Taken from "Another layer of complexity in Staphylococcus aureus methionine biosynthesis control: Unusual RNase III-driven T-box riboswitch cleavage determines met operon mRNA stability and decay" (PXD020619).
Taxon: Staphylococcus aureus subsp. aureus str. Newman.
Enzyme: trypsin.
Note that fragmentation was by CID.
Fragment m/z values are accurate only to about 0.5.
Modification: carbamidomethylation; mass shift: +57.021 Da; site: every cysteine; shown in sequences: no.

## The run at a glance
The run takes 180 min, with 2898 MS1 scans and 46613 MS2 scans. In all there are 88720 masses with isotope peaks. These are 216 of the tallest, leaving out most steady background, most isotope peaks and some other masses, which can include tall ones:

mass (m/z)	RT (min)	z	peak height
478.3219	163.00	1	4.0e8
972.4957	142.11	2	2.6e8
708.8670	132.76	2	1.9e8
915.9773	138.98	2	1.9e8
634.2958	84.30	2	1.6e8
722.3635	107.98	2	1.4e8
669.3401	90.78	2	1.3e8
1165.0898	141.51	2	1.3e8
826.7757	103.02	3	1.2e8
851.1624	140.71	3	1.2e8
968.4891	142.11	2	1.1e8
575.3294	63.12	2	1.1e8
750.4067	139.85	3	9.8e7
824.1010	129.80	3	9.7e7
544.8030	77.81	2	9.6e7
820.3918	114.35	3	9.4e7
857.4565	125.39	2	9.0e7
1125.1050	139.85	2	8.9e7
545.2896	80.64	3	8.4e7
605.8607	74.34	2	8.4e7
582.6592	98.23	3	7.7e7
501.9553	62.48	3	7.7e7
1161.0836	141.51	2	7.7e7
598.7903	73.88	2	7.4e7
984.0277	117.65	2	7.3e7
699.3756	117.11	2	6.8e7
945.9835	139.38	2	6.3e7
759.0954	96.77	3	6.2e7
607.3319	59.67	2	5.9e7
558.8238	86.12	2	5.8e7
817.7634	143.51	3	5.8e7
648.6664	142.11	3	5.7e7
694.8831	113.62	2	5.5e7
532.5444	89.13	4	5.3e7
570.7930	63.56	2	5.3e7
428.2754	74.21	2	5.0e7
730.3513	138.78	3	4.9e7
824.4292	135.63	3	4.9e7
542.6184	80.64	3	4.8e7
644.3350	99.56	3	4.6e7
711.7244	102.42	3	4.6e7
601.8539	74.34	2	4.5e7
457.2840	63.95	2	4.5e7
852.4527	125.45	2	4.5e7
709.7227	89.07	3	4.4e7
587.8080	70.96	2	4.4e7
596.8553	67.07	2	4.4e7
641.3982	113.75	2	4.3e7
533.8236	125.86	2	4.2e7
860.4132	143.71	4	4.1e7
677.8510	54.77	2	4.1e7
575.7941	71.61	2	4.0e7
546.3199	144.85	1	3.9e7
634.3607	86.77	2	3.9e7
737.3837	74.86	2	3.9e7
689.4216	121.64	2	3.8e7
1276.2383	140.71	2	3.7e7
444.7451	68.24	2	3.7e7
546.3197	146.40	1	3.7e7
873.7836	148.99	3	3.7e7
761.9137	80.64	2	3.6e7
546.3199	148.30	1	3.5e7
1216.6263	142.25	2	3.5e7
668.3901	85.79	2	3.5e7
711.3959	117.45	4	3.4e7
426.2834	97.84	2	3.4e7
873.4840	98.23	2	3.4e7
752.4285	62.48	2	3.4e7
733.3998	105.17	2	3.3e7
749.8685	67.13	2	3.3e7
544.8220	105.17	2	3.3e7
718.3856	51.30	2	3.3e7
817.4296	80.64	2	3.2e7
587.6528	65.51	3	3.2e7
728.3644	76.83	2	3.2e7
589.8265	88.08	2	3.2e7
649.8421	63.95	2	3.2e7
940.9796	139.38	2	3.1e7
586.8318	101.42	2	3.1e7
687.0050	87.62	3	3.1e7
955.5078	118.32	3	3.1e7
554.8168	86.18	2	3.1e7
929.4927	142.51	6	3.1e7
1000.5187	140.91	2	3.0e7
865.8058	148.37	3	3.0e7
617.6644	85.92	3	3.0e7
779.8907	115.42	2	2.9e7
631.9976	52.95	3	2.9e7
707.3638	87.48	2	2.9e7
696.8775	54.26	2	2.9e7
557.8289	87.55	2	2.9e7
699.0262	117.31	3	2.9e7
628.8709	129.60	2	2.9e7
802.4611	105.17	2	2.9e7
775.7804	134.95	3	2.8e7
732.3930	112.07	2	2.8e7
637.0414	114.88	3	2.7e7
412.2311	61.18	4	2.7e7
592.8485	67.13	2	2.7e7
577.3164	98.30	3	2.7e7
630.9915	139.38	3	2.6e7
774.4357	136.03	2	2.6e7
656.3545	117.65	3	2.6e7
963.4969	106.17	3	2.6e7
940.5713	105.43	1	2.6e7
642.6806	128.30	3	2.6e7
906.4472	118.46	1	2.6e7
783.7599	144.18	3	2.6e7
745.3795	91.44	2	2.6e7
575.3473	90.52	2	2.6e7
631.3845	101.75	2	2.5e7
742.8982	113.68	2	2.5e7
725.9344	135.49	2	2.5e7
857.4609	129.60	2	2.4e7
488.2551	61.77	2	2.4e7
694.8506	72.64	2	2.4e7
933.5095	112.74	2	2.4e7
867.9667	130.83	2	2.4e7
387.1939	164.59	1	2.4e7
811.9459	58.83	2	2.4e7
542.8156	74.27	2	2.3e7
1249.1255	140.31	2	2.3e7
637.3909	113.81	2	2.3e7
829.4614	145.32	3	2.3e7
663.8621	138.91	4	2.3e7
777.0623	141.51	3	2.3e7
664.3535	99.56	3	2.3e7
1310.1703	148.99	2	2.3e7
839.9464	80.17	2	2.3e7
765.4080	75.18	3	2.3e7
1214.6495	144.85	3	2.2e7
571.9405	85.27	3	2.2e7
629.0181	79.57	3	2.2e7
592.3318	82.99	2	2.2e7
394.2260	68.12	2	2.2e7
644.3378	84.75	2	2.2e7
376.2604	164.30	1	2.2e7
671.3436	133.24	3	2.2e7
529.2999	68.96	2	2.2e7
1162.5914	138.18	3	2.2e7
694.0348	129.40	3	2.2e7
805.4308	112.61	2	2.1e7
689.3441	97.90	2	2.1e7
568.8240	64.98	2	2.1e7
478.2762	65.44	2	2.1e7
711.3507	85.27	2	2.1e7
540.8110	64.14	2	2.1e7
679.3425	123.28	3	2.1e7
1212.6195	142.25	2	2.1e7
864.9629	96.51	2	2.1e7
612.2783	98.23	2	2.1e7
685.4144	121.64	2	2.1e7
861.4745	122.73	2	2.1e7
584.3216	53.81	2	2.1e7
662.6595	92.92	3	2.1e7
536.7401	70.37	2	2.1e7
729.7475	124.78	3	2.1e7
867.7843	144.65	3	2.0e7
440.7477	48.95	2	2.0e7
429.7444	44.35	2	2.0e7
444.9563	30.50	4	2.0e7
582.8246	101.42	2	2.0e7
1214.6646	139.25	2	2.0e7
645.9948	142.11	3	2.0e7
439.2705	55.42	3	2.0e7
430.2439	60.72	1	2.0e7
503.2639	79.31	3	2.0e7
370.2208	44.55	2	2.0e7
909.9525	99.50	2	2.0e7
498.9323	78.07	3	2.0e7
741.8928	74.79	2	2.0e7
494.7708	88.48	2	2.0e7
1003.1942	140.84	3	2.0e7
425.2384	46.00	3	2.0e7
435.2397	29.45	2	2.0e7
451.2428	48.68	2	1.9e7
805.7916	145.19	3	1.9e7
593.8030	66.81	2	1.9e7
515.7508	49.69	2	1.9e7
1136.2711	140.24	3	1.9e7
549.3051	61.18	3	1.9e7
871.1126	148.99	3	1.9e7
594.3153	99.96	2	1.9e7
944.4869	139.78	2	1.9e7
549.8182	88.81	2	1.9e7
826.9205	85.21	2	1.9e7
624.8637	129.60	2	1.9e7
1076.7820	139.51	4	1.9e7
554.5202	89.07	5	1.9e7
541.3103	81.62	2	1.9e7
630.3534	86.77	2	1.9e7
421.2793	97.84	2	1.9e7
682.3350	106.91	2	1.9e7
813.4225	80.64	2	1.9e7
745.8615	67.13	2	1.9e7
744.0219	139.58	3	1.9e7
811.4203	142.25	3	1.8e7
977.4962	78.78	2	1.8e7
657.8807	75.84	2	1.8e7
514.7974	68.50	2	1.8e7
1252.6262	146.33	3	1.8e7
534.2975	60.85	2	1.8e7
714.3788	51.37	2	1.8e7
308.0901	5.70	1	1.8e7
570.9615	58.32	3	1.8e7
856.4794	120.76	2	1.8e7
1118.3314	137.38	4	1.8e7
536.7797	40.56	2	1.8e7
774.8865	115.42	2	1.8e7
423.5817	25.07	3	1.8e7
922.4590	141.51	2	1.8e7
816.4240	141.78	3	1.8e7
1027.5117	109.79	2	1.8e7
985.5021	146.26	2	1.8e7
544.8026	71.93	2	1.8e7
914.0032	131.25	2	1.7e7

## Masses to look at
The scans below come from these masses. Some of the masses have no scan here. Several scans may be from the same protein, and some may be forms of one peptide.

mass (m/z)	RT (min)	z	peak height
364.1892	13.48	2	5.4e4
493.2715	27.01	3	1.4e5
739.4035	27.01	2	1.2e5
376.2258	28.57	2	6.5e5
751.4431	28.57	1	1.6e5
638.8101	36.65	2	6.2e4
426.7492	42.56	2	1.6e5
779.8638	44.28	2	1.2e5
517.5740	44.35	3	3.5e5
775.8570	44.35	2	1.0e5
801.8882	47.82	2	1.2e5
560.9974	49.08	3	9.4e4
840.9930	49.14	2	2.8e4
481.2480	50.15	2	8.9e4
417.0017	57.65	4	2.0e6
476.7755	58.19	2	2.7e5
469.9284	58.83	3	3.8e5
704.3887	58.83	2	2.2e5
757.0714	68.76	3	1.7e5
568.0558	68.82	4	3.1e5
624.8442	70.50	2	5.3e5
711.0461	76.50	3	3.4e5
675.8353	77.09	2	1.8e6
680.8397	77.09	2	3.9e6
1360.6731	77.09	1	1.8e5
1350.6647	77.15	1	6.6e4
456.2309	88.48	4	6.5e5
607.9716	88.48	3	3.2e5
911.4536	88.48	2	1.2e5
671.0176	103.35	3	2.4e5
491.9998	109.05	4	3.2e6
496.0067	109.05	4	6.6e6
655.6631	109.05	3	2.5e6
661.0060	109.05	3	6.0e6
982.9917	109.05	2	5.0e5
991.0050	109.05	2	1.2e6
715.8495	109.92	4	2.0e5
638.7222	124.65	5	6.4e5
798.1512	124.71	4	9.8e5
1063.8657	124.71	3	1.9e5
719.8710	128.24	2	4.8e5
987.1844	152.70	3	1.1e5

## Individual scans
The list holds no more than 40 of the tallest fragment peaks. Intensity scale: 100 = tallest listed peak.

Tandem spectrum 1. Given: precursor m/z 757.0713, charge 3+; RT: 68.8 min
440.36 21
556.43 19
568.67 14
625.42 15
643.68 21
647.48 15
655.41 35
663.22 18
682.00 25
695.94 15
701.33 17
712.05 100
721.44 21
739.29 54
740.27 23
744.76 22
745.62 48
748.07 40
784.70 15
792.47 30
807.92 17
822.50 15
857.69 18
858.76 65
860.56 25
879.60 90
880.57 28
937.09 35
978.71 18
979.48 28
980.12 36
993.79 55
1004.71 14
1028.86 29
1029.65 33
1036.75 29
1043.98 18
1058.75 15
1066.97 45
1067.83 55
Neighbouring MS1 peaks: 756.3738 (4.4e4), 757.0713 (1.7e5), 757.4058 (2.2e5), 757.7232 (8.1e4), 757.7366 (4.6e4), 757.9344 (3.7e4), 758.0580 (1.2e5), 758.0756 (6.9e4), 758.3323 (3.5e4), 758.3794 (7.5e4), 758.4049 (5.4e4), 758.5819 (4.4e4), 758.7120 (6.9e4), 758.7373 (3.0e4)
Marked peaks: {"556.43": "y4", "655.41": "y5 +V", "792.47": "y6 +H", "440.36": "y7²⁺ +S", "701.33": "y12²⁺", "822.50": "y14²⁺ +EL", "937.09": "y16²⁺ +DN", "993.79": "y17²⁺ +I", "1066.97": "y18²⁺ +F", "712.05": "y18³⁺", "1004.71": "b8", "739.29": "b13²⁺", "807.92": "b14²⁺ +H", "857.69": "b15²⁺ +V", "695.94": "b12²⁺ or b18³⁺", "879.60": "y7 or y15²⁺", "978.71": "y8 or b17²⁺"}
Suggested sequence: K(+8.01)FIDNELK(+8.01)EASVSHVEIER(+10.01)
Probability correct: 0.99
Not ruled out: nothing close
Protein: Small ribosomal subunit protein uS3 (rpsC, A6QJ86)

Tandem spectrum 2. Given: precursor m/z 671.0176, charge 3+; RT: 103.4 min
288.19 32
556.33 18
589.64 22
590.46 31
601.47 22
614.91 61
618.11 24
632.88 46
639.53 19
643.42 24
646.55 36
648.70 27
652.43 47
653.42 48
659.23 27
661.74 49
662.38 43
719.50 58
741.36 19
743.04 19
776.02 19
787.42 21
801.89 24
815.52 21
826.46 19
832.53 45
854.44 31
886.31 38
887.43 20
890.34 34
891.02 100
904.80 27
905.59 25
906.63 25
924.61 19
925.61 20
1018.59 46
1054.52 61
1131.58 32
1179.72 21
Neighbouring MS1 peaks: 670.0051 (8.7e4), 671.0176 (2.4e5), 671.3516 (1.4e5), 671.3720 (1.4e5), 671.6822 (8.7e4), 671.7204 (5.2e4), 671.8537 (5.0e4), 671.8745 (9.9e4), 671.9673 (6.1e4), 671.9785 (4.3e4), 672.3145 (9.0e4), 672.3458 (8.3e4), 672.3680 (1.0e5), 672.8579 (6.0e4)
Marked peaks: {"662.38": "y5", "719.50": "y6 +G", "832.53": "y7 +I", "826.46": "y14²⁺", "891.02": "y15²⁺ +E", "1179.72": "b10", "590.46": "b10²⁺", "815.52": "y7-NH3"}
Suggested sequence: TEEELQALK(+8.01)EIGYICAK(+8.01)
Probability correct: 0.70
Not ruled out: nothing close
Protein: Methionine aminopeptidase (map, P0A078), if the peptide is right

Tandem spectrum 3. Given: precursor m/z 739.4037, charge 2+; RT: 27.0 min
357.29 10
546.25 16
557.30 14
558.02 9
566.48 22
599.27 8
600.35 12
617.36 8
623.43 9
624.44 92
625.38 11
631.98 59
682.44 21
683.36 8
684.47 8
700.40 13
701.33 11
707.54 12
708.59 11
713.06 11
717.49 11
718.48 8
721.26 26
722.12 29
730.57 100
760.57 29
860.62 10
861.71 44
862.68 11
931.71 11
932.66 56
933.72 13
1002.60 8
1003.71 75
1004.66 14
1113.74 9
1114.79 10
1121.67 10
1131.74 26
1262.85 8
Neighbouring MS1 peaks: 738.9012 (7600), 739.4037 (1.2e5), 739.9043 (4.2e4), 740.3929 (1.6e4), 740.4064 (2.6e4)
Marked peaks: {"357.29": "y3 +TTK(+8.01)", "624.44": "y6 +PGI", "760.57": "y7 +K(+8.01)", "861.71": "y8 +T", "932.66": "y9 +A", "1003.71": "y10 +A", "1131.74": "y11 +Q", "566.48": "y11²⁺", "1262.85": "y12 +M", "631.98": "y12²⁺", "682.44": "y13²⁺ +T", "546.25": "b5", "617.36": "b6 +A", "1121.67": "b11", "1113.74": "y11-H2O", "599.27": "b6-H2O", "600.35": "b6-NH3", "700.40": "b7-H2O", "730.57": "precursor-H2O²⁺", "625.38": "y6 M+1", "862.68": "y8 M+1", "933.72": "y9 M+1", "1004.66": "y10 M+1"}
Suggested sequence: NTMQAATK(+8.01)PGITTK(+8.01)
Probability correct: 0.99
Not ruled out: nothing close
Protein: Methionine aminopeptidase (map, P0A078)

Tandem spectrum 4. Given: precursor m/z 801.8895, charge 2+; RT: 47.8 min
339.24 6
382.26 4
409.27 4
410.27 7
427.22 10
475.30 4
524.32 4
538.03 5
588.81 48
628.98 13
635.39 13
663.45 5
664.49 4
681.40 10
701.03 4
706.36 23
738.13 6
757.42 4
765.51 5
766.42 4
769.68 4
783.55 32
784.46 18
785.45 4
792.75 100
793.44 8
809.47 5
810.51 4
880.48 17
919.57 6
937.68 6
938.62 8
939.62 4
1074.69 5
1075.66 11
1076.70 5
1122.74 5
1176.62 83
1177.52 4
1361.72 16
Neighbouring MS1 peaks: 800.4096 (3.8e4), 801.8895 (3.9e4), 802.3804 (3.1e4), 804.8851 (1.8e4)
Marked peaks: {"475.30": "y4", "635.39": "y5 +C", "706.36": "y6 +A", "919.57": "y8 +NV", "1176.62": "y10 +PC", "588.81": "y10²⁺", "1361.72": "y13 +GGA", "681.40": "y13²⁺", "738.13": "y14²⁺ +I", "427.22": "b5", "524.32": "b6 +P", "339.24": "b4-NH3", "409.27": "b5-H2O", "410.27": "b5-NH3", "880.48": "b9-NH3", "792.75": "precursor-H2O²⁺", "1177.52": "y10 M+1"}
Suggested sequence: QIGGAPCNVACTVQK
Probability correct: 0.99
Not ruled out: nothing close
Protein: Uncharacterized protein (NWMN_1947, A0A0H3K9I5)

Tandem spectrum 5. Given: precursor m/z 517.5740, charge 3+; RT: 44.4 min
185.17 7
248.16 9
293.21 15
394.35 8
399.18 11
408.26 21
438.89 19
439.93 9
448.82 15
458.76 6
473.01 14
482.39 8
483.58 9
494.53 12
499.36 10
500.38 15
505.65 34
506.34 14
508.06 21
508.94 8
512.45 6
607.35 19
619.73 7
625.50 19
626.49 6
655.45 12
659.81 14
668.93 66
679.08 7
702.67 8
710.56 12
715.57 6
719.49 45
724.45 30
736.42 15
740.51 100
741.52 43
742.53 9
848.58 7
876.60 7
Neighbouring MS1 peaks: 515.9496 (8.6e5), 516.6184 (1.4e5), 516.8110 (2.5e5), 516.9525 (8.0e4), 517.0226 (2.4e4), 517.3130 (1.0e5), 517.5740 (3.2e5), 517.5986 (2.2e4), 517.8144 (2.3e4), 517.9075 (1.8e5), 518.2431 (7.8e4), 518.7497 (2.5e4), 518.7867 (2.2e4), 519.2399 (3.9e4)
Marked peaks: {"506.34": "y4", "607.35": "y5 +T", "736.42": "y6 +E", "448.82": "y7²⁺ +C", "668.93": "y11²⁺", "719.49": "y12²⁺ +T", "499.36": "b4", "655.45": "b6 +GV", "408.26": "b7²⁺ +C", "473.01": "b8²⁺ +E", "659.81": "y11-H2O²⁺", "710.56": "y12-H2O²⁺"}
Suggested sequence: LTFHGVCETCQAK
Probability correct: 0.99
Not ruled out: nothing close
Protein: Iron uptake regulatory protein (NWMN_1406, A0A0H3KGM3)

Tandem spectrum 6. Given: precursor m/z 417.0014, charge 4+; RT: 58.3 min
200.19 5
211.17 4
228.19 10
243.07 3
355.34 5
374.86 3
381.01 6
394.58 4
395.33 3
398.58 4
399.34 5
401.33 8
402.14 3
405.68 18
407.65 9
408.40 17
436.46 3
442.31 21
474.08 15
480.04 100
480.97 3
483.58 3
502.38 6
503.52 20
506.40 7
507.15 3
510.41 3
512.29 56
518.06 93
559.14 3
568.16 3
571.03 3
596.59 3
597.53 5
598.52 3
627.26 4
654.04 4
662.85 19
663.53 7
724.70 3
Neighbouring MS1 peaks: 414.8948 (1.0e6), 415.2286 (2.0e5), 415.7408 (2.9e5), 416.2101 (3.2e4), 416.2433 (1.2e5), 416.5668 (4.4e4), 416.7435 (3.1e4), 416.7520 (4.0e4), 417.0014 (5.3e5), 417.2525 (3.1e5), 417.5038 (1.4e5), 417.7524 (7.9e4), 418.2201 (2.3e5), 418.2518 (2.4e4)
Marked peaks: {"502.38": "y10²⁺", "571.03": "y11²⁺ +H", "662.85": "y13²⁺ +AI", "480.04": "y14³⁺ +I", "518.06": "y15³⁺ +N", "228.19": "b2 +IN", "474.08": "y14-H2O³⁺", "200.19": "a2"}
Suggested sequence: INIAIHTGK(+8.01)PGMVIGK(+8.01)
Probability correct: 0.70
Not ruled out: nothing close
Protein: Small ribosomal subunit protein uS3 (rpsC, A6QJ86), if the peptide is right

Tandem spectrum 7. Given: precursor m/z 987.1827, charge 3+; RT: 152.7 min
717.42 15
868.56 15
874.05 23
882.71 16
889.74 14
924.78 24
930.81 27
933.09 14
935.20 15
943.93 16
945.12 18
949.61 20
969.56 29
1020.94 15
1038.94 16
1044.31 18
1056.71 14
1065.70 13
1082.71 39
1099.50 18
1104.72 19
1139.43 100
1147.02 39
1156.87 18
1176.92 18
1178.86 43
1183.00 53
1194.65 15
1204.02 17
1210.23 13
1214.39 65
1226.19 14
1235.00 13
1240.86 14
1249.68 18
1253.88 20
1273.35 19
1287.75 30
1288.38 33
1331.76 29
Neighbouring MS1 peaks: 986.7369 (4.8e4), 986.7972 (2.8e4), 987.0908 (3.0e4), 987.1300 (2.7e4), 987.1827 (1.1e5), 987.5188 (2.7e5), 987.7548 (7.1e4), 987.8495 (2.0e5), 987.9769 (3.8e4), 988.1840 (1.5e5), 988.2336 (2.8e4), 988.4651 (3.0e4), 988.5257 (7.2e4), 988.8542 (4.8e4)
Marked peaks: no ion series assigned
Suggested sequence: unknown

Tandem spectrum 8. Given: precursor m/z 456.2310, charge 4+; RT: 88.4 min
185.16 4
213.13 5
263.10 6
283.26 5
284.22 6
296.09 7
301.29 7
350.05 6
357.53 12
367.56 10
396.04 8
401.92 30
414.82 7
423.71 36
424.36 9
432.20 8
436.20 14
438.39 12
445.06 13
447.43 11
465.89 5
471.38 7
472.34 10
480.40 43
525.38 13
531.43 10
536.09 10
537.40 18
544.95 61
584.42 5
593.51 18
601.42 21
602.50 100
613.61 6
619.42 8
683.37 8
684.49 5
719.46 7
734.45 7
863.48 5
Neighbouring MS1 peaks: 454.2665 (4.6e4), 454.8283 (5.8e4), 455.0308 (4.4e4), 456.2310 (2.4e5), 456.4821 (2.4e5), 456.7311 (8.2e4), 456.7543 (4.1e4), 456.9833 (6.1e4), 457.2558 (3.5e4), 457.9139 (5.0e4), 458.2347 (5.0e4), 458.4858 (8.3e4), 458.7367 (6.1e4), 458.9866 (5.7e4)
Marked peaks: {"584.42": "y5", "480.40": "y8²⁺ +IFD", "544.95": "y9²⁺ +E", "602.50": "y10²⁺ +D", "401.92": "y10³⁺", "719.46": "y12²⁺ +SF", "537.40": "y14³⁺ +AT", "213.13": "b2 +IV", "472.34": "b5 +ATS", "619.42": "b6 +F", "734.45": "b7 +D", "863.48": "b8 +E", "432.20": "b8²⁺", "471.38": "y8-H2O²⁺", "593.51": "y10-H2O²⁺", "601.42": "b6-H2O", "185.16": "a2"}
Suggested sequence: IVATSFDEIFDGKDHK
Probability correct: 0.99
Not ruled out: nothing close
Protein: ATP-dependent 6-phosphofructokinase (pfkA, A6QHN3)

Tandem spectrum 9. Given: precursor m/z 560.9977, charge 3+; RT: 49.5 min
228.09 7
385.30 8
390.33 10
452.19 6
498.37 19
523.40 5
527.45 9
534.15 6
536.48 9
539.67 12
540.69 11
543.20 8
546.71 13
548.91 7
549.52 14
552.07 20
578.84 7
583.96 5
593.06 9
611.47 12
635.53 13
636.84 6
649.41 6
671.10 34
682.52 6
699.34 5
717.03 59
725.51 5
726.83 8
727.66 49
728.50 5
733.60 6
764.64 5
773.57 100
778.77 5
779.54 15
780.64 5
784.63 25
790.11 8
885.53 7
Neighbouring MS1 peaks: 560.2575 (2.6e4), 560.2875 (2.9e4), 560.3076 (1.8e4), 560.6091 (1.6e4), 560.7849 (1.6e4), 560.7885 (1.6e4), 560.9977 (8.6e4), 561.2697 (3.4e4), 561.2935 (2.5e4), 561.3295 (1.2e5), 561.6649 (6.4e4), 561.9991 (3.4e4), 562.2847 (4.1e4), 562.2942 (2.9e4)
Marked peaks: {"725.51": "y7", "578.84": "y11²⁺", "635.53": "y12²⁺ +I", "671.10": "y13²⁺ +A", "727.66": "y14²⁺ +I", "784.63": "y15²⁺ +N", "228.09": "b2 +IN", "527.45": "b10²⁺", "611.47": "y6-NH3"}
Suggested sequence: INIAIHTGK(+8.01)PGM(+15.99)VIGK(+8.01)
Probability correct: 0.90
Not ruled out: nothing close
Protein: Small ribosomal subunit protein uS3 (rpsC, A6QJ86)

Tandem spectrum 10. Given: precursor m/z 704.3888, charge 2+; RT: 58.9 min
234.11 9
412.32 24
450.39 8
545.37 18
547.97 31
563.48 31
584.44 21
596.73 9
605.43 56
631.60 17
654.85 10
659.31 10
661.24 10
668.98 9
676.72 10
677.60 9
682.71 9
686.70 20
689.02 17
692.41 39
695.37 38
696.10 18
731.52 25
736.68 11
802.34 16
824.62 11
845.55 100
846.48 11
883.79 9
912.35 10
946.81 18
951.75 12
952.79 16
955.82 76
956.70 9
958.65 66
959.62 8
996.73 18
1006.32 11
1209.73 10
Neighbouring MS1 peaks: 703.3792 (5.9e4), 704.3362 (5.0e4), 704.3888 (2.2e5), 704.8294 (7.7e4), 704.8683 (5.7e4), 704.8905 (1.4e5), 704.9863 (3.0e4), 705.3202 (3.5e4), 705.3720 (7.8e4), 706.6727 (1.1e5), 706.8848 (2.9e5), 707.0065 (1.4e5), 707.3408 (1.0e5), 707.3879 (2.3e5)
Marked peaks: {"412.32": "y4", "584.44": "y6 +GD", "731.52": "y7 +F", "845.55": "y8 +N", "958.65": "y9 +I", "547.97": "y10²⁺ +K(+8.01)", "1209.73": "y11 +D", "605.43": "y11²⁺", "450.39": "b4", "563.48": "b5 +I", "824.62": "b7 +NF", "996.73": "b9 +GD", "695.37": "precursor-H2O²⁺", "846.48": "y8 M+1", "959.62": "y9 M+1"}
Suggested sequence: VVDK(+8.01)INFGDGVAR(+10.01)
Probability correct: 0.99
Not ruled out: nothing close
Protein: Iron uptake regulatory protein (NWMN_1406, A0A0H3KGM3)

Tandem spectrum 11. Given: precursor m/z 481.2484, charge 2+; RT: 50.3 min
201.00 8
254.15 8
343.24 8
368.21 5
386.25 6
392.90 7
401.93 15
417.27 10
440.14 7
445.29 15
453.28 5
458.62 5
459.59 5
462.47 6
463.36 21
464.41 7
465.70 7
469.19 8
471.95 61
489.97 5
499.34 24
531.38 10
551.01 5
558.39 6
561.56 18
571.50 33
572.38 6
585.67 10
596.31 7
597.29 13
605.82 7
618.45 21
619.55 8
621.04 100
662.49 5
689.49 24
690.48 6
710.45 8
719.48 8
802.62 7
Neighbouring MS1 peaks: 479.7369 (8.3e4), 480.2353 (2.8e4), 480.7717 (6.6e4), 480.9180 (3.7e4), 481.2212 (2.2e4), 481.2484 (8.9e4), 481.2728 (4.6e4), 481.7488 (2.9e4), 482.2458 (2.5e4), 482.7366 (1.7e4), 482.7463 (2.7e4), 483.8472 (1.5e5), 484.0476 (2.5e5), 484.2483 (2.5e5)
Marked peaks: {"386.25": "y3 +CAK(+8.01)", "499.34": "y4 +I", "662.49": "y5 +Y", "719.48": "y6 +G", "463.36": "b4", "368.21": "y3-H2O", "445.29": "b4-H2O", "558.39": "b5-H2O", "471.95": "precursor-H2O²⁺", "464.41": "b4 M+1"}
Suggested sequence: EIGYICAK(+8.01)
Probability correct: 0.99
Not ruled out: nothing close
Protein: Methionine aminopeptidase (map, P0A078)

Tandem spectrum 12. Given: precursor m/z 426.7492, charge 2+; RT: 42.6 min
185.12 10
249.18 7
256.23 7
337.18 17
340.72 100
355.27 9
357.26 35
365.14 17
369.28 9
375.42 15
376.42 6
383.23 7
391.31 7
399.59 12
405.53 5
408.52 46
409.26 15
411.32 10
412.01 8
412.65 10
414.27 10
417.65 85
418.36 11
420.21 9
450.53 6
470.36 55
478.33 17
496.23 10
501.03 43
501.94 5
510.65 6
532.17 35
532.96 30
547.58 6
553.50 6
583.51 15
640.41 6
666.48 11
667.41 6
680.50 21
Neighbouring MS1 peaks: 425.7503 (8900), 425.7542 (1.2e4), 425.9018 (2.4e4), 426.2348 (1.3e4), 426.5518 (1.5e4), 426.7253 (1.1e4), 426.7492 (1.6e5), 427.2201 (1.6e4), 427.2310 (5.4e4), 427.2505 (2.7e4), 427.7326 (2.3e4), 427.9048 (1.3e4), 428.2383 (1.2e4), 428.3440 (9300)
Marked peaks: {"256.23": "y2 +TK(+8.01)", "357.26": "y3 +T", "470.36": "y4 +L", "583.51": "y5 +I", "680.50": "y6 +P", "340.72": "y6²⁺", "369.28": "y7²⁺ +G", "383.23": "b4", "496.23": "b5 +L", "365.14": "b4-H2O", "478.33": "b5-H2O", "355.27": "a4", "417.65": "precursor-H2O²⁺"}
Suggested sequence: DGPILTTK(+8.01)
Probability correct: 0.98
Not ruled out: nothing close
Protein: Methionine aminopeptidase (map, P0A078)

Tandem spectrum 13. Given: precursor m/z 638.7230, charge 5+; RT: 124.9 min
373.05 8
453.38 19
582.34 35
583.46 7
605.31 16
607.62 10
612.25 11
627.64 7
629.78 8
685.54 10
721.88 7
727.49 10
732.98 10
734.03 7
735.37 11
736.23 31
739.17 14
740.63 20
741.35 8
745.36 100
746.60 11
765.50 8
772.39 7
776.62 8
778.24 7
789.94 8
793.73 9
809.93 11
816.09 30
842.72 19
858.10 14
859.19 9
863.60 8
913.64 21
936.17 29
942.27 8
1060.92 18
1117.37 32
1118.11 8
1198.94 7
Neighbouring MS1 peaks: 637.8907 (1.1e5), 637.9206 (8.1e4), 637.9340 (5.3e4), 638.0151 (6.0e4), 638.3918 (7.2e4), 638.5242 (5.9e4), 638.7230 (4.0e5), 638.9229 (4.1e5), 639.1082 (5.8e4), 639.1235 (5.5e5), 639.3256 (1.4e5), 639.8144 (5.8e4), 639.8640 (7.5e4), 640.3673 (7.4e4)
Marked peaks: {"453.38": "y4", "582.34": "y5 +E", "745.36": "y6 +Y", "612.25": "y10²⁺", "776.62": "y19³⁺", "936.17": "y23³⁺", "863.60": "b8", "842.72": "b15²⁺", "607.62": "b16³⁺ +K(+8.01)", "778.24": "b20³⁺", "816.09": "b21³⁺ +L", "727.49": "y6-H2O", "583.46": "y5 M+1"}
Suggested sequence: IVATSFDEIFDGK(+8.01)DHK(+8.01)FDYSLYELANK(+8.01)
Probability correct: 0.90
Not ruled out: nothing close
Protein: ATP-dependent 6-phosphofructokinase (pfkA, A6QHN3)

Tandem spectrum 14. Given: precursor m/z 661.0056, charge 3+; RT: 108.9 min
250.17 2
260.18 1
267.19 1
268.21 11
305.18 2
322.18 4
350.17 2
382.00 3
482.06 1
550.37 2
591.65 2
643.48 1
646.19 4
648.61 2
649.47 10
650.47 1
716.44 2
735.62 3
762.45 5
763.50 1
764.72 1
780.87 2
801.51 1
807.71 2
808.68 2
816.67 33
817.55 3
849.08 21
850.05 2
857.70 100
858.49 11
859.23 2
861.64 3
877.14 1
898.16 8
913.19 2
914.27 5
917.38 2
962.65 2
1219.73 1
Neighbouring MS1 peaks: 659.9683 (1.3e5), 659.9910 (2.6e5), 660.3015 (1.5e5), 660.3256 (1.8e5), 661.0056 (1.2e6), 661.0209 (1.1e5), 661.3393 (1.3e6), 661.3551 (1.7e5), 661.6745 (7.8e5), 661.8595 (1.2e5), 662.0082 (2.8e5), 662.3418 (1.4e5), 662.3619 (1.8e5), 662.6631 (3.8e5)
Marked peaks: {"268.21": "y2 +LK(+8.01)", "649.47": "y5 +HED", "762.45": "y6 +L", "382.00": "y6²⁺", "962.65": "y8 +SL", "716.44": "y12²⁺", "780.87": "y13²⁺ +E", "816.67": "y14²⁺ +A", "898.16": "y15²⁺ +Y", "735.62": "b12²⁺", "857.70": "b14²⁺ +ED", "914.27": "b15²⁺ +L", "322.18": "a2", "650.47": "y5 M+1", "763.50": "y6 M+1"}
Suggested sequence: WYAEK(+8.01)DFASLLHEDLK(+8.01)
Probability correct: 0.99
Not ruled out: nothing close
Protein: Small ribosomal subunit protein uS3 (rpsC, A6QJ86)

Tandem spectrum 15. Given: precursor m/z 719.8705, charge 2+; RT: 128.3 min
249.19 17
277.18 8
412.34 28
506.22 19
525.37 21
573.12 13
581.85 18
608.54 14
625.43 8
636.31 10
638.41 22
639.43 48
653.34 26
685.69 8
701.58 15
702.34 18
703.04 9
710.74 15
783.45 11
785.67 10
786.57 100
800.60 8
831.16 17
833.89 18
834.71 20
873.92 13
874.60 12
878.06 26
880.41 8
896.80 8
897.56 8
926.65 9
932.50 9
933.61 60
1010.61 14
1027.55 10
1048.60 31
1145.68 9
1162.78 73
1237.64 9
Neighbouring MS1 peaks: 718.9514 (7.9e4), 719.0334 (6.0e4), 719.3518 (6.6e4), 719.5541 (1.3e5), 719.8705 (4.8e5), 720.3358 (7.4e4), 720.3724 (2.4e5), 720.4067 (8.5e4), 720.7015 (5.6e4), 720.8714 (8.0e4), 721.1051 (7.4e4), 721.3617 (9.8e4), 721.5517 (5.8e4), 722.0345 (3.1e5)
Marked peaks: {"412.34": "y3 +NIR(+10.01)", "525.37": "y4 +L", "639.43": "y5 +N", "786.57": "y6 +F", "933.61": "y7 +F", "1048.60": "y8 +D", "1162.78": "y9 +N", "581.85": "y9²⁺", "638.41": "y10²⁺ +L", "277.18": "b2 +YL", "506.22": "b4 +ND", "653.34": "b5 +F", "1027.55": "b8 +FNL", "1145.68": "y9-NH3", "636.31": "b5-NH3", "783.45": "b6-NH3", "1010.61": "b8-NH3", "1237.64": "b10-NH3", "249.19": "a2", "710.74": "precursor-H2O²⁺"}
Suggested sequence: YLNDFFNLNIR(+10.01)
Probability correct: 0.99
Not ruled out: nothing close
Protein: Uncharacterized protein (NWMN_0842, A0A0H3K7S4)

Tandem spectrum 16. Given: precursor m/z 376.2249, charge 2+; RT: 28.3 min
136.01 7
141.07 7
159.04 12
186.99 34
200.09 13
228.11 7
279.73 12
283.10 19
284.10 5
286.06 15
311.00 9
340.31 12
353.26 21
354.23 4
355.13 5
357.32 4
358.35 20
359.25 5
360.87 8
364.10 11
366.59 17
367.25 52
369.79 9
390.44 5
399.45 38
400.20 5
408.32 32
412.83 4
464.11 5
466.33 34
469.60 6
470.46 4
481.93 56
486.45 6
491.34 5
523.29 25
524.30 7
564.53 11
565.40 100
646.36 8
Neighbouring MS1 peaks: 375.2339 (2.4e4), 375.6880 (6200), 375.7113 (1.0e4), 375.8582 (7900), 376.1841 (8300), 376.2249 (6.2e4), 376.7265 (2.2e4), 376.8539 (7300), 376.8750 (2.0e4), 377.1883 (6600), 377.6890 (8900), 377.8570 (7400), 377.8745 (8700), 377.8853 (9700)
Marked peaks: {"353.26": "y3 +PTK(+8.01)", "466.33": "y4 +L", "565.40": "y5 +V", "186.99": "b2 +GE", "286.06": "b3 +V", "399.45": "b4 +L", "159.04": "a2", "367.25": "precursor-H2O²⁺", "354.23": "y3 M+1"}
Suggested sequence: GEVLPTK(+8.01)
Probability correct: 0.90
Not ruled out: nothing close
Protein: Small ribosomal subunit protein uS3 (rpsC, A6QJ86)

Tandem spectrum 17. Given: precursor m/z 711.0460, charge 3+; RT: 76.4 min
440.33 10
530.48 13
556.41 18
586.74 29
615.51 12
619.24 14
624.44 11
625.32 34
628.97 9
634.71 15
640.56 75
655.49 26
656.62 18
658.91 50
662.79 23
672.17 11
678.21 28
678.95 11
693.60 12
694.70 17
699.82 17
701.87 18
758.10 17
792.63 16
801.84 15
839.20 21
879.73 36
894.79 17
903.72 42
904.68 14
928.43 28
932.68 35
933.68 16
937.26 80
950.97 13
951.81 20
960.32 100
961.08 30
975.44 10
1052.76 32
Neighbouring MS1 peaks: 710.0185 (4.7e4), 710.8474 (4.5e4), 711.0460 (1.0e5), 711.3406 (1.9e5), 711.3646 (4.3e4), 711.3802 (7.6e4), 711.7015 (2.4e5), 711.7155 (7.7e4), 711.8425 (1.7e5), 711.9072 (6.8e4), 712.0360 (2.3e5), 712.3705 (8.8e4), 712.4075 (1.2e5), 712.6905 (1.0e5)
Marked peaks: {"530.48": "y4", "839.20": "y14²⁺", "903.72": "y15²⁺ +E", "960.32": "y16²⁺ +I", "678.21": "y17³⁺ +L", "801.84": "b14²⁺", "792.63": "b14-H2O²⁺", "640.56": "y16³⁺ or y11-H2O²⁺", "932.68": "b16²⁺ or y8"}
Suggested sequence: VLIENEK(+8.01)DHLSAEDVYLK(+8.01)
Probability correct: 0.50
Not ruled out: nothing close
Protein: Iron uptake regulatory protein (NWMN_1406, A0A0H3KGM3), if the peptide is right

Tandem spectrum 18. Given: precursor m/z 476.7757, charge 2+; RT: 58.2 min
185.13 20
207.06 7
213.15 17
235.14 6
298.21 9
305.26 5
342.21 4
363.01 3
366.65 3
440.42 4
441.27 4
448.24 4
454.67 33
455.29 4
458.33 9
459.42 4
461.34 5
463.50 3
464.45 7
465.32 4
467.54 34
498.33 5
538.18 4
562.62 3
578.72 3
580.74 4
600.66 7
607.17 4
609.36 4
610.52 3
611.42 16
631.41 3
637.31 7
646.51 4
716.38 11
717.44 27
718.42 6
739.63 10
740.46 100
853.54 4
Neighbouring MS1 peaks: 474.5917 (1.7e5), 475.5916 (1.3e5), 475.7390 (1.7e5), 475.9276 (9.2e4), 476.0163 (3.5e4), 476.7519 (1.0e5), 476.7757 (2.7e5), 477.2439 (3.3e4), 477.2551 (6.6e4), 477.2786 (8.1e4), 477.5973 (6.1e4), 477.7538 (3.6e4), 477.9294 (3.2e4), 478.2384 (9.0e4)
Marked peaks: {"498.33": "y4", "611.42": "y5 +I", "740.46": "y6 +E", "853.54": "y7 +I", "213.15": "b2 +VI", "342.21": "b3 +E", "455.29": "b4 +I", "185.13": "a2", "467.54": "precursor-H2O²⁺"}
Suggested sequence: VIEIDEVK(+8.01)
Probability correct: 0.98
Not ruled out: nothing close
Protein: Uncharacterized protein (NWMN_2584, A0A0H3KAS3)

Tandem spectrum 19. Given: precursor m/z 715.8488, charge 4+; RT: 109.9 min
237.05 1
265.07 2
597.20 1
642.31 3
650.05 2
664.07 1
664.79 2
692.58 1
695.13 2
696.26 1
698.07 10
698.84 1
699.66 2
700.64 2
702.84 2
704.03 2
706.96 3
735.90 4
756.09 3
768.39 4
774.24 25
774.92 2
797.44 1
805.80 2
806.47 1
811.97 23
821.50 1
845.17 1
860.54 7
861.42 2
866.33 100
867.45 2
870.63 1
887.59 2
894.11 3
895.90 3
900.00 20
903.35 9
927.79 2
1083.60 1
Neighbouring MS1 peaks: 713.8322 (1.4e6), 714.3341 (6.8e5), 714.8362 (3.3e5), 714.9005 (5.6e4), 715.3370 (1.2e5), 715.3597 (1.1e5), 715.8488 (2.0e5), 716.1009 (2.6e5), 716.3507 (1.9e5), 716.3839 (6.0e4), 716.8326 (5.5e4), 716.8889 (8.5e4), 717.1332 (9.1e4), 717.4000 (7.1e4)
Marked peaks: {"642.31": "y10²⁺", "756.09": "y12²⁺ +NL", "698.07": "y17³⁺", "735.90": "y18³⁺ +I", "774.24": "y19³⁺ +D", "811.97": "y20³⁺ +I", "866.33": "y21³⁺ +Y", "900.00": "y22³⁺ +T"}
Suggested sequence: YTYIDITK(+8.01)DNDNLTDHDLQFIER(+10.01)
Probability correct: 0.99
Not ruled out: nothing close
Protein: Disulfide oxidoreductase (NWMN_0808, A0A0H3KBR1)

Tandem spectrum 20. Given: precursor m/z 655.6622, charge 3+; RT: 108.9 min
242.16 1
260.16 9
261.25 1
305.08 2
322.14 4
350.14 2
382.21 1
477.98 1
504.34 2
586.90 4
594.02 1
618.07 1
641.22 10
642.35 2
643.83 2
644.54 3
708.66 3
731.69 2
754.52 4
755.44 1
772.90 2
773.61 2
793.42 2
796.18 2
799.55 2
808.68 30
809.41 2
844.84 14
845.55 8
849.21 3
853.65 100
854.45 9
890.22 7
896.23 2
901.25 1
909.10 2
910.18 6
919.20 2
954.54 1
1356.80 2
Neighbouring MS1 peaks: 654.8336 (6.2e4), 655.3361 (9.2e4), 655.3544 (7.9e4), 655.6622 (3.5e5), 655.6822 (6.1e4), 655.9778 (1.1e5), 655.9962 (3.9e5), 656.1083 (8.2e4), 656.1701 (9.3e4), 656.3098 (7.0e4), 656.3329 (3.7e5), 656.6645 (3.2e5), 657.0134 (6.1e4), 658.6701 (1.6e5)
Against scan 14, this peptide measures about 16.03 Da lighter. Moved by the same mass, divided by the ion's charge: that scan's y12²⁺ to 708.66, y14²⁺ to 808.68, y15²⁺ to 890.22.
Marked peaks: {"260.16": "y2 +LK", "641.22": "y5 +HED", "754.52": "y6 +L", "954.54": "y8 +SL", "586.90": "y10²⁺ +FA", "644.54": "y11²⁺ +D", "708.66": "y12²⁺ +K", "808.68": "y14²⁺ +AE", "890.22": "y15²⁺ +Y", "731.69": "b12²⁺", "853.65": "b14²⁺ +ED", "910.18": "b15²⁺ +L", "322.14": "a2", "844.84": "b14-NH3²⁺ or b14-H2O²⁺", "642.35": "y5 M+1", "755.44": "y6 M+1"}
Suggested sequence: WYAEKDFASLLHEDLK
Probability correct: 0.99
Not ruled out: nothing close
Protein: Small ribosomal subunit protein uS3 (rpsC, A6QJ86)

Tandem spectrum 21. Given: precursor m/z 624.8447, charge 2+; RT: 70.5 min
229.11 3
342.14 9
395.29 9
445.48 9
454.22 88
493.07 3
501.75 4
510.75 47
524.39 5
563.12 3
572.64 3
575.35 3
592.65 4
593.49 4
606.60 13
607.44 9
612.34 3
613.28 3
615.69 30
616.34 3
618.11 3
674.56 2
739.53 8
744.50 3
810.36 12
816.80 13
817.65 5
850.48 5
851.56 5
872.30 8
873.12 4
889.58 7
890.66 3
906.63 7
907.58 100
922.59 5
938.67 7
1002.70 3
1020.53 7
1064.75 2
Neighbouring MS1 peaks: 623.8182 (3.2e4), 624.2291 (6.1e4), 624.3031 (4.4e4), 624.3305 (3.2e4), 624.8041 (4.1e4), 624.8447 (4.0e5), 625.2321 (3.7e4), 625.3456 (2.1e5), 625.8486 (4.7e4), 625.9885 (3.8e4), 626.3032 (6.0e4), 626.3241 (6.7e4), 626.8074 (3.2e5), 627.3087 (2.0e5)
Marked peaks: {"395.29": "y3 +PIR(+10.01)", "524.39": "y4 +E", "739.53": "y6 +NT", "810.36": "y7 +A", "907.58": "y8 +P", "454.22": "y8²⁺", "1020.53": "y9 +I", "510.75": "y9²⁺", "229.11": "b2 +LD", "342.14": "b3 +I", "1064.75": "b10", "889.58": "y8-H2O", "445.48": "y8-H2O²⁺", "1002.70": "y9-H2O", "606.60": "b6-H2O", "615.69": "precursor-H2O²⁺"}
Suggested sequence: LDIPANTEPIR(+10.01)
Probability correct: 0.99
Not ruled out: nothing close
Protein: Peptidase T (pepT, A6QF52)

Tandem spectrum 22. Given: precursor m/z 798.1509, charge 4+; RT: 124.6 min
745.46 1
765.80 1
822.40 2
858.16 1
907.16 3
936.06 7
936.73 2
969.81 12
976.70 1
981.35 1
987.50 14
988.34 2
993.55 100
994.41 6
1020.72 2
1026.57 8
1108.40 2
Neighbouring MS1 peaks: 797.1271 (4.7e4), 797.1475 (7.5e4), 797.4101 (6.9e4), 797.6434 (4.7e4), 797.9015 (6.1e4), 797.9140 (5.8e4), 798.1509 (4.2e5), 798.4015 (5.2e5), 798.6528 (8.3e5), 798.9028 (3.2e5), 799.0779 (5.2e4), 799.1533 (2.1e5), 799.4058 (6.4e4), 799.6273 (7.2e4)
Marked peaks: {"936.06": "y23³⁺", "969.81": "y24³⁺ +T", "993.55": "y25³⁺ +A", "987.50": "y25-H2O³⁺ or y25-NH3³⁺"}
Suggested sequence: IVATSFDEIFDGK(+8.01)DHK(+8.01)FDYSLYELANK(+8.01)
Probability correct: 0.90
Not ruled out: nothing close
Protein: ATP-dependent 6-phosphofructokinase (pfkA, A6QHN3)

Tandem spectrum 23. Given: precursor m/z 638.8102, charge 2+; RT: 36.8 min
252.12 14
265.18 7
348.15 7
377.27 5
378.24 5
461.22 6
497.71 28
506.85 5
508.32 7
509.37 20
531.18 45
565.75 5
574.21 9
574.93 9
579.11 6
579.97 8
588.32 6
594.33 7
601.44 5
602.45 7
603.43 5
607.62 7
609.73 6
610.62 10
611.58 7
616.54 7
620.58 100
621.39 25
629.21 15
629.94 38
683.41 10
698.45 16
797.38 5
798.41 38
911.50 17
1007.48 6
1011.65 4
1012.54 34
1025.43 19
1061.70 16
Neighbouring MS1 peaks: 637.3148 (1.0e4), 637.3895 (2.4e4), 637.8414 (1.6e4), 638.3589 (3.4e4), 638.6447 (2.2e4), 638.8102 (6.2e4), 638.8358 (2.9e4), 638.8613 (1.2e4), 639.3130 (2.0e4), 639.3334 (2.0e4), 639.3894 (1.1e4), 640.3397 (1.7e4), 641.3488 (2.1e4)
Marked peaks: {"252.12": "y2 +PK(+8.01)", "683.41": "y6", "798.41": "y7 +D", "911.50": "y8 +I", "1012.54": "y9 +T", "506.85": "y9²⁺", "265.18": "b2 +YT", "594.33": "b5 +TID", "1025.43": "b9", "497.71": "y9-H2O²⁺", "348.15": "b3-H2O", "461.22": "b4-H2O", "1007.48": "b9-H2O", "629.94": "precursor-H2O²⁺"}
Suggested sequence: YTTIDTQSDPK(+8.01)
Probability correct: 0.99
Not ruled out: nothing close
Protein: Peptidase T (pepT, A6QF52)

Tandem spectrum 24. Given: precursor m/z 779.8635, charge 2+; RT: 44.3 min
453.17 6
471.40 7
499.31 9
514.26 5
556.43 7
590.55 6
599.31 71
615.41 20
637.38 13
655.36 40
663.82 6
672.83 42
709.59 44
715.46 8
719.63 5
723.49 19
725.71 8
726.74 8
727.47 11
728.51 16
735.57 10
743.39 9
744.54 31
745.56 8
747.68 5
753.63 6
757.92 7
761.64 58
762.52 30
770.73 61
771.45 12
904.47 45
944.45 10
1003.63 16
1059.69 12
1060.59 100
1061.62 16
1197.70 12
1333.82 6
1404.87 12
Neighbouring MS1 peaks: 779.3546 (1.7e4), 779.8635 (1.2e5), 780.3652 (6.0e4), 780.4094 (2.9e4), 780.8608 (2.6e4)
Against scan 5, the neutral mass is about 8.01 Da heavier. Recurring here: scan 5's b4 and b6. Moved by the same mass, divided by the ion's charge: scan 5's y4 to 514.26, y5 to 615.41, y6 to 744.54, y7²⁺ to 453.17, y11²⁺ to 672.83.
Marked peaks: {"514.26": "y4", "615.41": "y5 +T", "744.54": "y6 +E", "904.47": "y7 +C", "453.17": "y7²⁺", "1003.63": "y8 +V", "1060.59": "y9 +G", "1197.70": "y10 +H", "599.31": "y10²⁺", "672.83": "y11²⁺ +F", "723.49": "y12²⁺ +T", "499.31": "b4", "556.43": "b5 +G", "655.36": "b6 +V", "944.45": "b8 +CE", "1333.82": "b11 +TCQ", "1404.87": "b12 +A", "727.47": "y6-NH3", "590.55": "y10-H2O²⁺", "663.82": "y11-H2O²⁺", "637.38": "b6-H2O", "471.40": "a4", "770.73": "precursor-H2O²⁺", "745.56": "y6 M+1", "1061.62": "y9 M+1"}
Suggested sequence: LTFHGVCETCQAK(+8.01)
Probability correct: 0.99
Not ruled out: nothing close
Protein: Iron uptake regulatory protein (NWMN_1406, A0A0H3KGM3)

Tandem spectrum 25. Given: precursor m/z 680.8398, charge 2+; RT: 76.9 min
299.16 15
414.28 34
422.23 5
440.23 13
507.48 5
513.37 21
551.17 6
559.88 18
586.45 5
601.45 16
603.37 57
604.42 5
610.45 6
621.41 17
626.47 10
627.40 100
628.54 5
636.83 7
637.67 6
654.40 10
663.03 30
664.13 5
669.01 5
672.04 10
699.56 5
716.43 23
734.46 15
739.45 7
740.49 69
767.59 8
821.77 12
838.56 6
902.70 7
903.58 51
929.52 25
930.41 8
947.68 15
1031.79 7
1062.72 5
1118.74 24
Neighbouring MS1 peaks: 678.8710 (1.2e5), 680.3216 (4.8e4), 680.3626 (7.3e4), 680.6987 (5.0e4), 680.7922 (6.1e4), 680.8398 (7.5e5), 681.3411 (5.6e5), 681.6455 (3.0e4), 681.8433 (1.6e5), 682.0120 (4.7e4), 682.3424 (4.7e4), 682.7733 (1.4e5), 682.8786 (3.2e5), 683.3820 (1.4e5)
Marked peaks: {"299.16": "y2 +NR(+10.01)", "414.28": "y3 +D", "513.37": "y4 +V", "627.40": "y5 +N", "740.49": "y6 +I", "903.58": "y7 +Y", "1118.74": "y9 +SQ", "559.88": "y9²⁺", "621.41": "b5", "734.46": "b6 +I", "947.68": "b8 +NV", "1062.72": "b9 +D", "610.45": "y5-NH3", "507.48": "y8-H2O²⁺", "440.23": "b4-H2O", "603.37": "b5-H2O", "716.43": "b6-H2O", "929.52": "b8-H2O", "672.04": "precursor-H2O²⁺", "628.54": "y5 M+1", "930.41": "b8-H2O M+1"}
Suggested sequence: ELSQYINVDNR(+10.01)
Probability correct: 0.99
Not ruled out: nothing close
Protein: ATP-dependent 6-phosphofructokinase (pfkA, A6QHN3)

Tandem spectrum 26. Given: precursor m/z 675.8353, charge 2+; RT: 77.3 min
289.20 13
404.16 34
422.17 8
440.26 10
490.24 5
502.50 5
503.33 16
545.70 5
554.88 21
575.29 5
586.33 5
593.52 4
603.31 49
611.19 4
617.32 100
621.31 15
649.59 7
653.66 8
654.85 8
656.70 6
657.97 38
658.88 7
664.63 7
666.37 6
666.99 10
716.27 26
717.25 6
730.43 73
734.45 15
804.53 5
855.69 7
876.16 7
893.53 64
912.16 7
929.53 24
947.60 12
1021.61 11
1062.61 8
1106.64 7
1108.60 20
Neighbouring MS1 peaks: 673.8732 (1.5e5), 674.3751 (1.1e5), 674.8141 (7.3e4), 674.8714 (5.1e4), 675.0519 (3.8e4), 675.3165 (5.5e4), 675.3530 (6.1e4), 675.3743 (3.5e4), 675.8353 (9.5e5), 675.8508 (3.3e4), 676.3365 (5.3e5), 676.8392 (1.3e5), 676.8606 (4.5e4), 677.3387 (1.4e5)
Relative to scan 25, this peptide measures about 10.01 Da lighter. The peaks in common include that scan's b5, b6, b8 and b9. Shifted by that mass: that scan's y2 to 289.20, y3 to 404.16, y4 to 503.33, y5 to 617.32, y6 to 730.43.
Marked peaks: {"289.20": "y2 +NR", "404.16": "y3 +D", "503.33": "y4 +V", "617.32": "y5 +N", "730.43": "y6 +I", "893.53": "y7 +Y", "1021.61": "y8 +Q", "1108.60": "y9 +S", "554.88": "y9²⁺", "621.31": "b5", "734.45": "b6 +I", "947.60": "b8 +NV", "1062.61": "b9 +D", "502.50": "y8-H2O²⁺", "440.26": "b4-H2O", "603.31": "b5-H2O", "929.53": "b8-H2O", "666.99": "precursor-H2O²⁺"}
Suggested sequence: ELSQYINVDNR
Probability correct: 0.99
Not ruled out: nothing close
Protein: ATP-dependent 6-phosphofructokinase (pfkA, A6QHN3)

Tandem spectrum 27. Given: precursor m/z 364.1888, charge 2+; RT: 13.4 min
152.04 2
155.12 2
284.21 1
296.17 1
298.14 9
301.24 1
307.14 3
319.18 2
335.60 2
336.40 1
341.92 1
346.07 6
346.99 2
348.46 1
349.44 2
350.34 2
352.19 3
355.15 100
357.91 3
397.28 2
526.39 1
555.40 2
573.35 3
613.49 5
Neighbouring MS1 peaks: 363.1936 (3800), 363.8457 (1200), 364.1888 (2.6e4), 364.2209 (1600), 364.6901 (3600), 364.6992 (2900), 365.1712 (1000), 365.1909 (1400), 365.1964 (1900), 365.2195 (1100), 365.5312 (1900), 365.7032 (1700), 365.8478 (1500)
Marked peaks: {"155.12": "y1 +K(+8.01)", "613.49": "y5", "307.14": "y5²⁺", "573.35": "b6", "298.14": "y5-H2O²⁺", "355.15": "precursor-H2O²⁺"}
Suggested sequence: GGSEIEK(+8.01)
Probability correct: 0.99
Not ruled out: nothing close
Protein: Small ribosomal subunit protein uS3 (rpsC, A6QJ86)

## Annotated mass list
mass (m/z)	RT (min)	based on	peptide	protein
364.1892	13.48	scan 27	GGSEIEK(+8.01)	rpsC
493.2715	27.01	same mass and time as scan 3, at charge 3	NTMQAATK(+8.01)PGITTK(+8.01)	map
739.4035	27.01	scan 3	NTMQAATK(+8.01)PGITTK(+8.01)	map
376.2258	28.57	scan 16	GEVLPTK(+8.01)	rpsC
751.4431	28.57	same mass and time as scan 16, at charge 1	GEVLPTK(+8.01)	rpsC
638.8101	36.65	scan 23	YTTIDTQSDPK(+8.01)	pepT
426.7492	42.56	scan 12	DGPILTTK(+8.01)	map
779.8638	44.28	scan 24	LTFHGVCETCQAK(+8.01)	Iron uptake regulatory protein (A0A0H3KGM3)
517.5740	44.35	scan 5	LTFHGVCETCQAK	Iron uptake regulatory protein (A0A0H3KGM3)
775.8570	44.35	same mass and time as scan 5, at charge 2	LTFHGVCETCQAK	Iron uptake regulatory protein (A0A0H3KGM3)
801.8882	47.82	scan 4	QIGGAPCNVACTVQK	Uncharacterized protein (A0A0H3K9I5)
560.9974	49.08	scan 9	INIAIHTGK(+8.01)PGM(+15.99)VIGK(+8.01)	rpsC
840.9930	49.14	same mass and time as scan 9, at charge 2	INIAIHTGK(+8.01)PGM(+15.99)VIGK(+8.01)	rpsC
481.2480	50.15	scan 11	EIGYICAK(+8.01)	map
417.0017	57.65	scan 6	INIAIHTGK(+8.01)PGMVIGK(+8.01) (uncertain)	rpsC, if the peptide is right
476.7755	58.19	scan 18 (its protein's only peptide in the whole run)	VIEIDEVK(+8.01)	Uncharacterized protein (A0A0H3KAS3) (rests on one peptide)
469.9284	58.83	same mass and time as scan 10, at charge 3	VVDK(+8.01)INFGDGVAR(+10.01)	Iron uptake regulatory protein (A0A0H3KGM3)
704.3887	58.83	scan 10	VVDK(+8.01)INFGDGVAR(+10.01)	Iron uptake regulatory protein (A0A0H3KGM3)
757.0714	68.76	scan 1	K(+8.01)FIDNELK(+8.01)EASVSHVEIER(+10.01)	rpsC
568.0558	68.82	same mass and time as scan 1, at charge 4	K(+8.01)FIDNELK(+8.01)EASVSHVEIER(+10.01)	rpsC
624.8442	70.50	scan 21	LDIPANTEPIR(+10.01)	pepT
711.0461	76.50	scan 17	VLIENEK(+8.01)DHLSAEDVYLK(+8.01) (uncertain)	Iron uptake regulatory protein (A0A0H3KGM3), if the peptide is right
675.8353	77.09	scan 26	ELSQYINVDNR	pfkA
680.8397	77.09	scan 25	ELSQYINVDNR(+10.01)	pfkA
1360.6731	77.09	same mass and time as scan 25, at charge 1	ELSQYINVDNR(+10.01)	pfkA
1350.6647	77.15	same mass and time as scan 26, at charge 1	ELSQYINVDNR	pfkA
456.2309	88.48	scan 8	IVATSFDEIFDGKDHK	pfkA
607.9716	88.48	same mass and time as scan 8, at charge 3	IVATSFDEIFDGKDHK	pfkA
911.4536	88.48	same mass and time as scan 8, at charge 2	IVATSFDEIFDGKDHK	pfkA
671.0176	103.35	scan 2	TEEELQALK(+8.01)EIGYICAK(+8.01) (uncertain)	map, if the peptide is right
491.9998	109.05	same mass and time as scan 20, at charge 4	WYAEKDFASLLHEDLK	rpsC
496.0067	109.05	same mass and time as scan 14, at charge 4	WYAEK(+8.01)DFASLLHEDLK(+8.01)	rpsC
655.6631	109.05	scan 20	WYAEKDFASLLHEDLK	rpsC
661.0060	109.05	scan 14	WYAEK(+8.01)DFASLLHEDLK(+8.01)	rpsC
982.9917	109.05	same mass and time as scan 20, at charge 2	WYAEKDFASLLHEDLK	rpsC
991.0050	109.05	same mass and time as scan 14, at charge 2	WYAEK(+8.01)DFASLLHEDLK(+8.01)	rpsC
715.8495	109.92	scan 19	YTYIDITK(+8.01)DNDNLTDHDLQFIER(+10.01)	Disulfide oxidoreductase (A0A0H3KBR1)
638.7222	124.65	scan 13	IVATSFDEIFDGK(+8.01)DHK(+8.01)FDYSLYELANK(+8.01)	pfkA
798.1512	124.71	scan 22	IVATSFDEIFDGK(+8.01)DHK(+8.01)FDYSLYELANK(+8.01)	pfkA
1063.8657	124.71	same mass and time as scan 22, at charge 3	IVATSFDEIFDGK(+8.01)DHK(+8.01)FDYSLYELANK(+8.01)	pfkA
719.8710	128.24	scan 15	YLNDFFNLNIR(+10.01)	Uncharacterized protein (A0A0H3K7S4)
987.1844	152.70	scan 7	unlabelled	-

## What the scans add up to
- Scans 1, 9, 14, 16, 20 and 27: 5 peptides of Small ribosomal subunit protein uS3 (rpsC, A6QJ86). These scans cover residues 22-37, 40-58, 63-85 and 204-210 of its 217 residues. Scan 6 may belong here too.
- Scans 3, 11 and 12: 3 peptides of Methionine aminopeptidase (map, P0A078). These scans cover residues 14-21, 24-37 and 241-248 of its 252 residues. Scan 2 may belong here too.
- Scans 5, 10 and 24: 2 peptides of Iron uptake regulatory protein (NWMN_1406, A0A0H3KGM3). These scans cover residues 71-83 and 134-146 of its 149 residues. Scan 17 may belong here too.
- Scans 8, 13, 22, 25 and 26: 3 peptides of ATP-dependent 6-phosphofructokinase (pfkA, A6QHN3). These scans cover residues 235-245 and 293-319 of its 322 residues.
- Scans 21 and 23: 2 peptides of Peptidase T (pepT, A6QF52). These scans cover residues 12-22 and 343-353 of its 408 residues.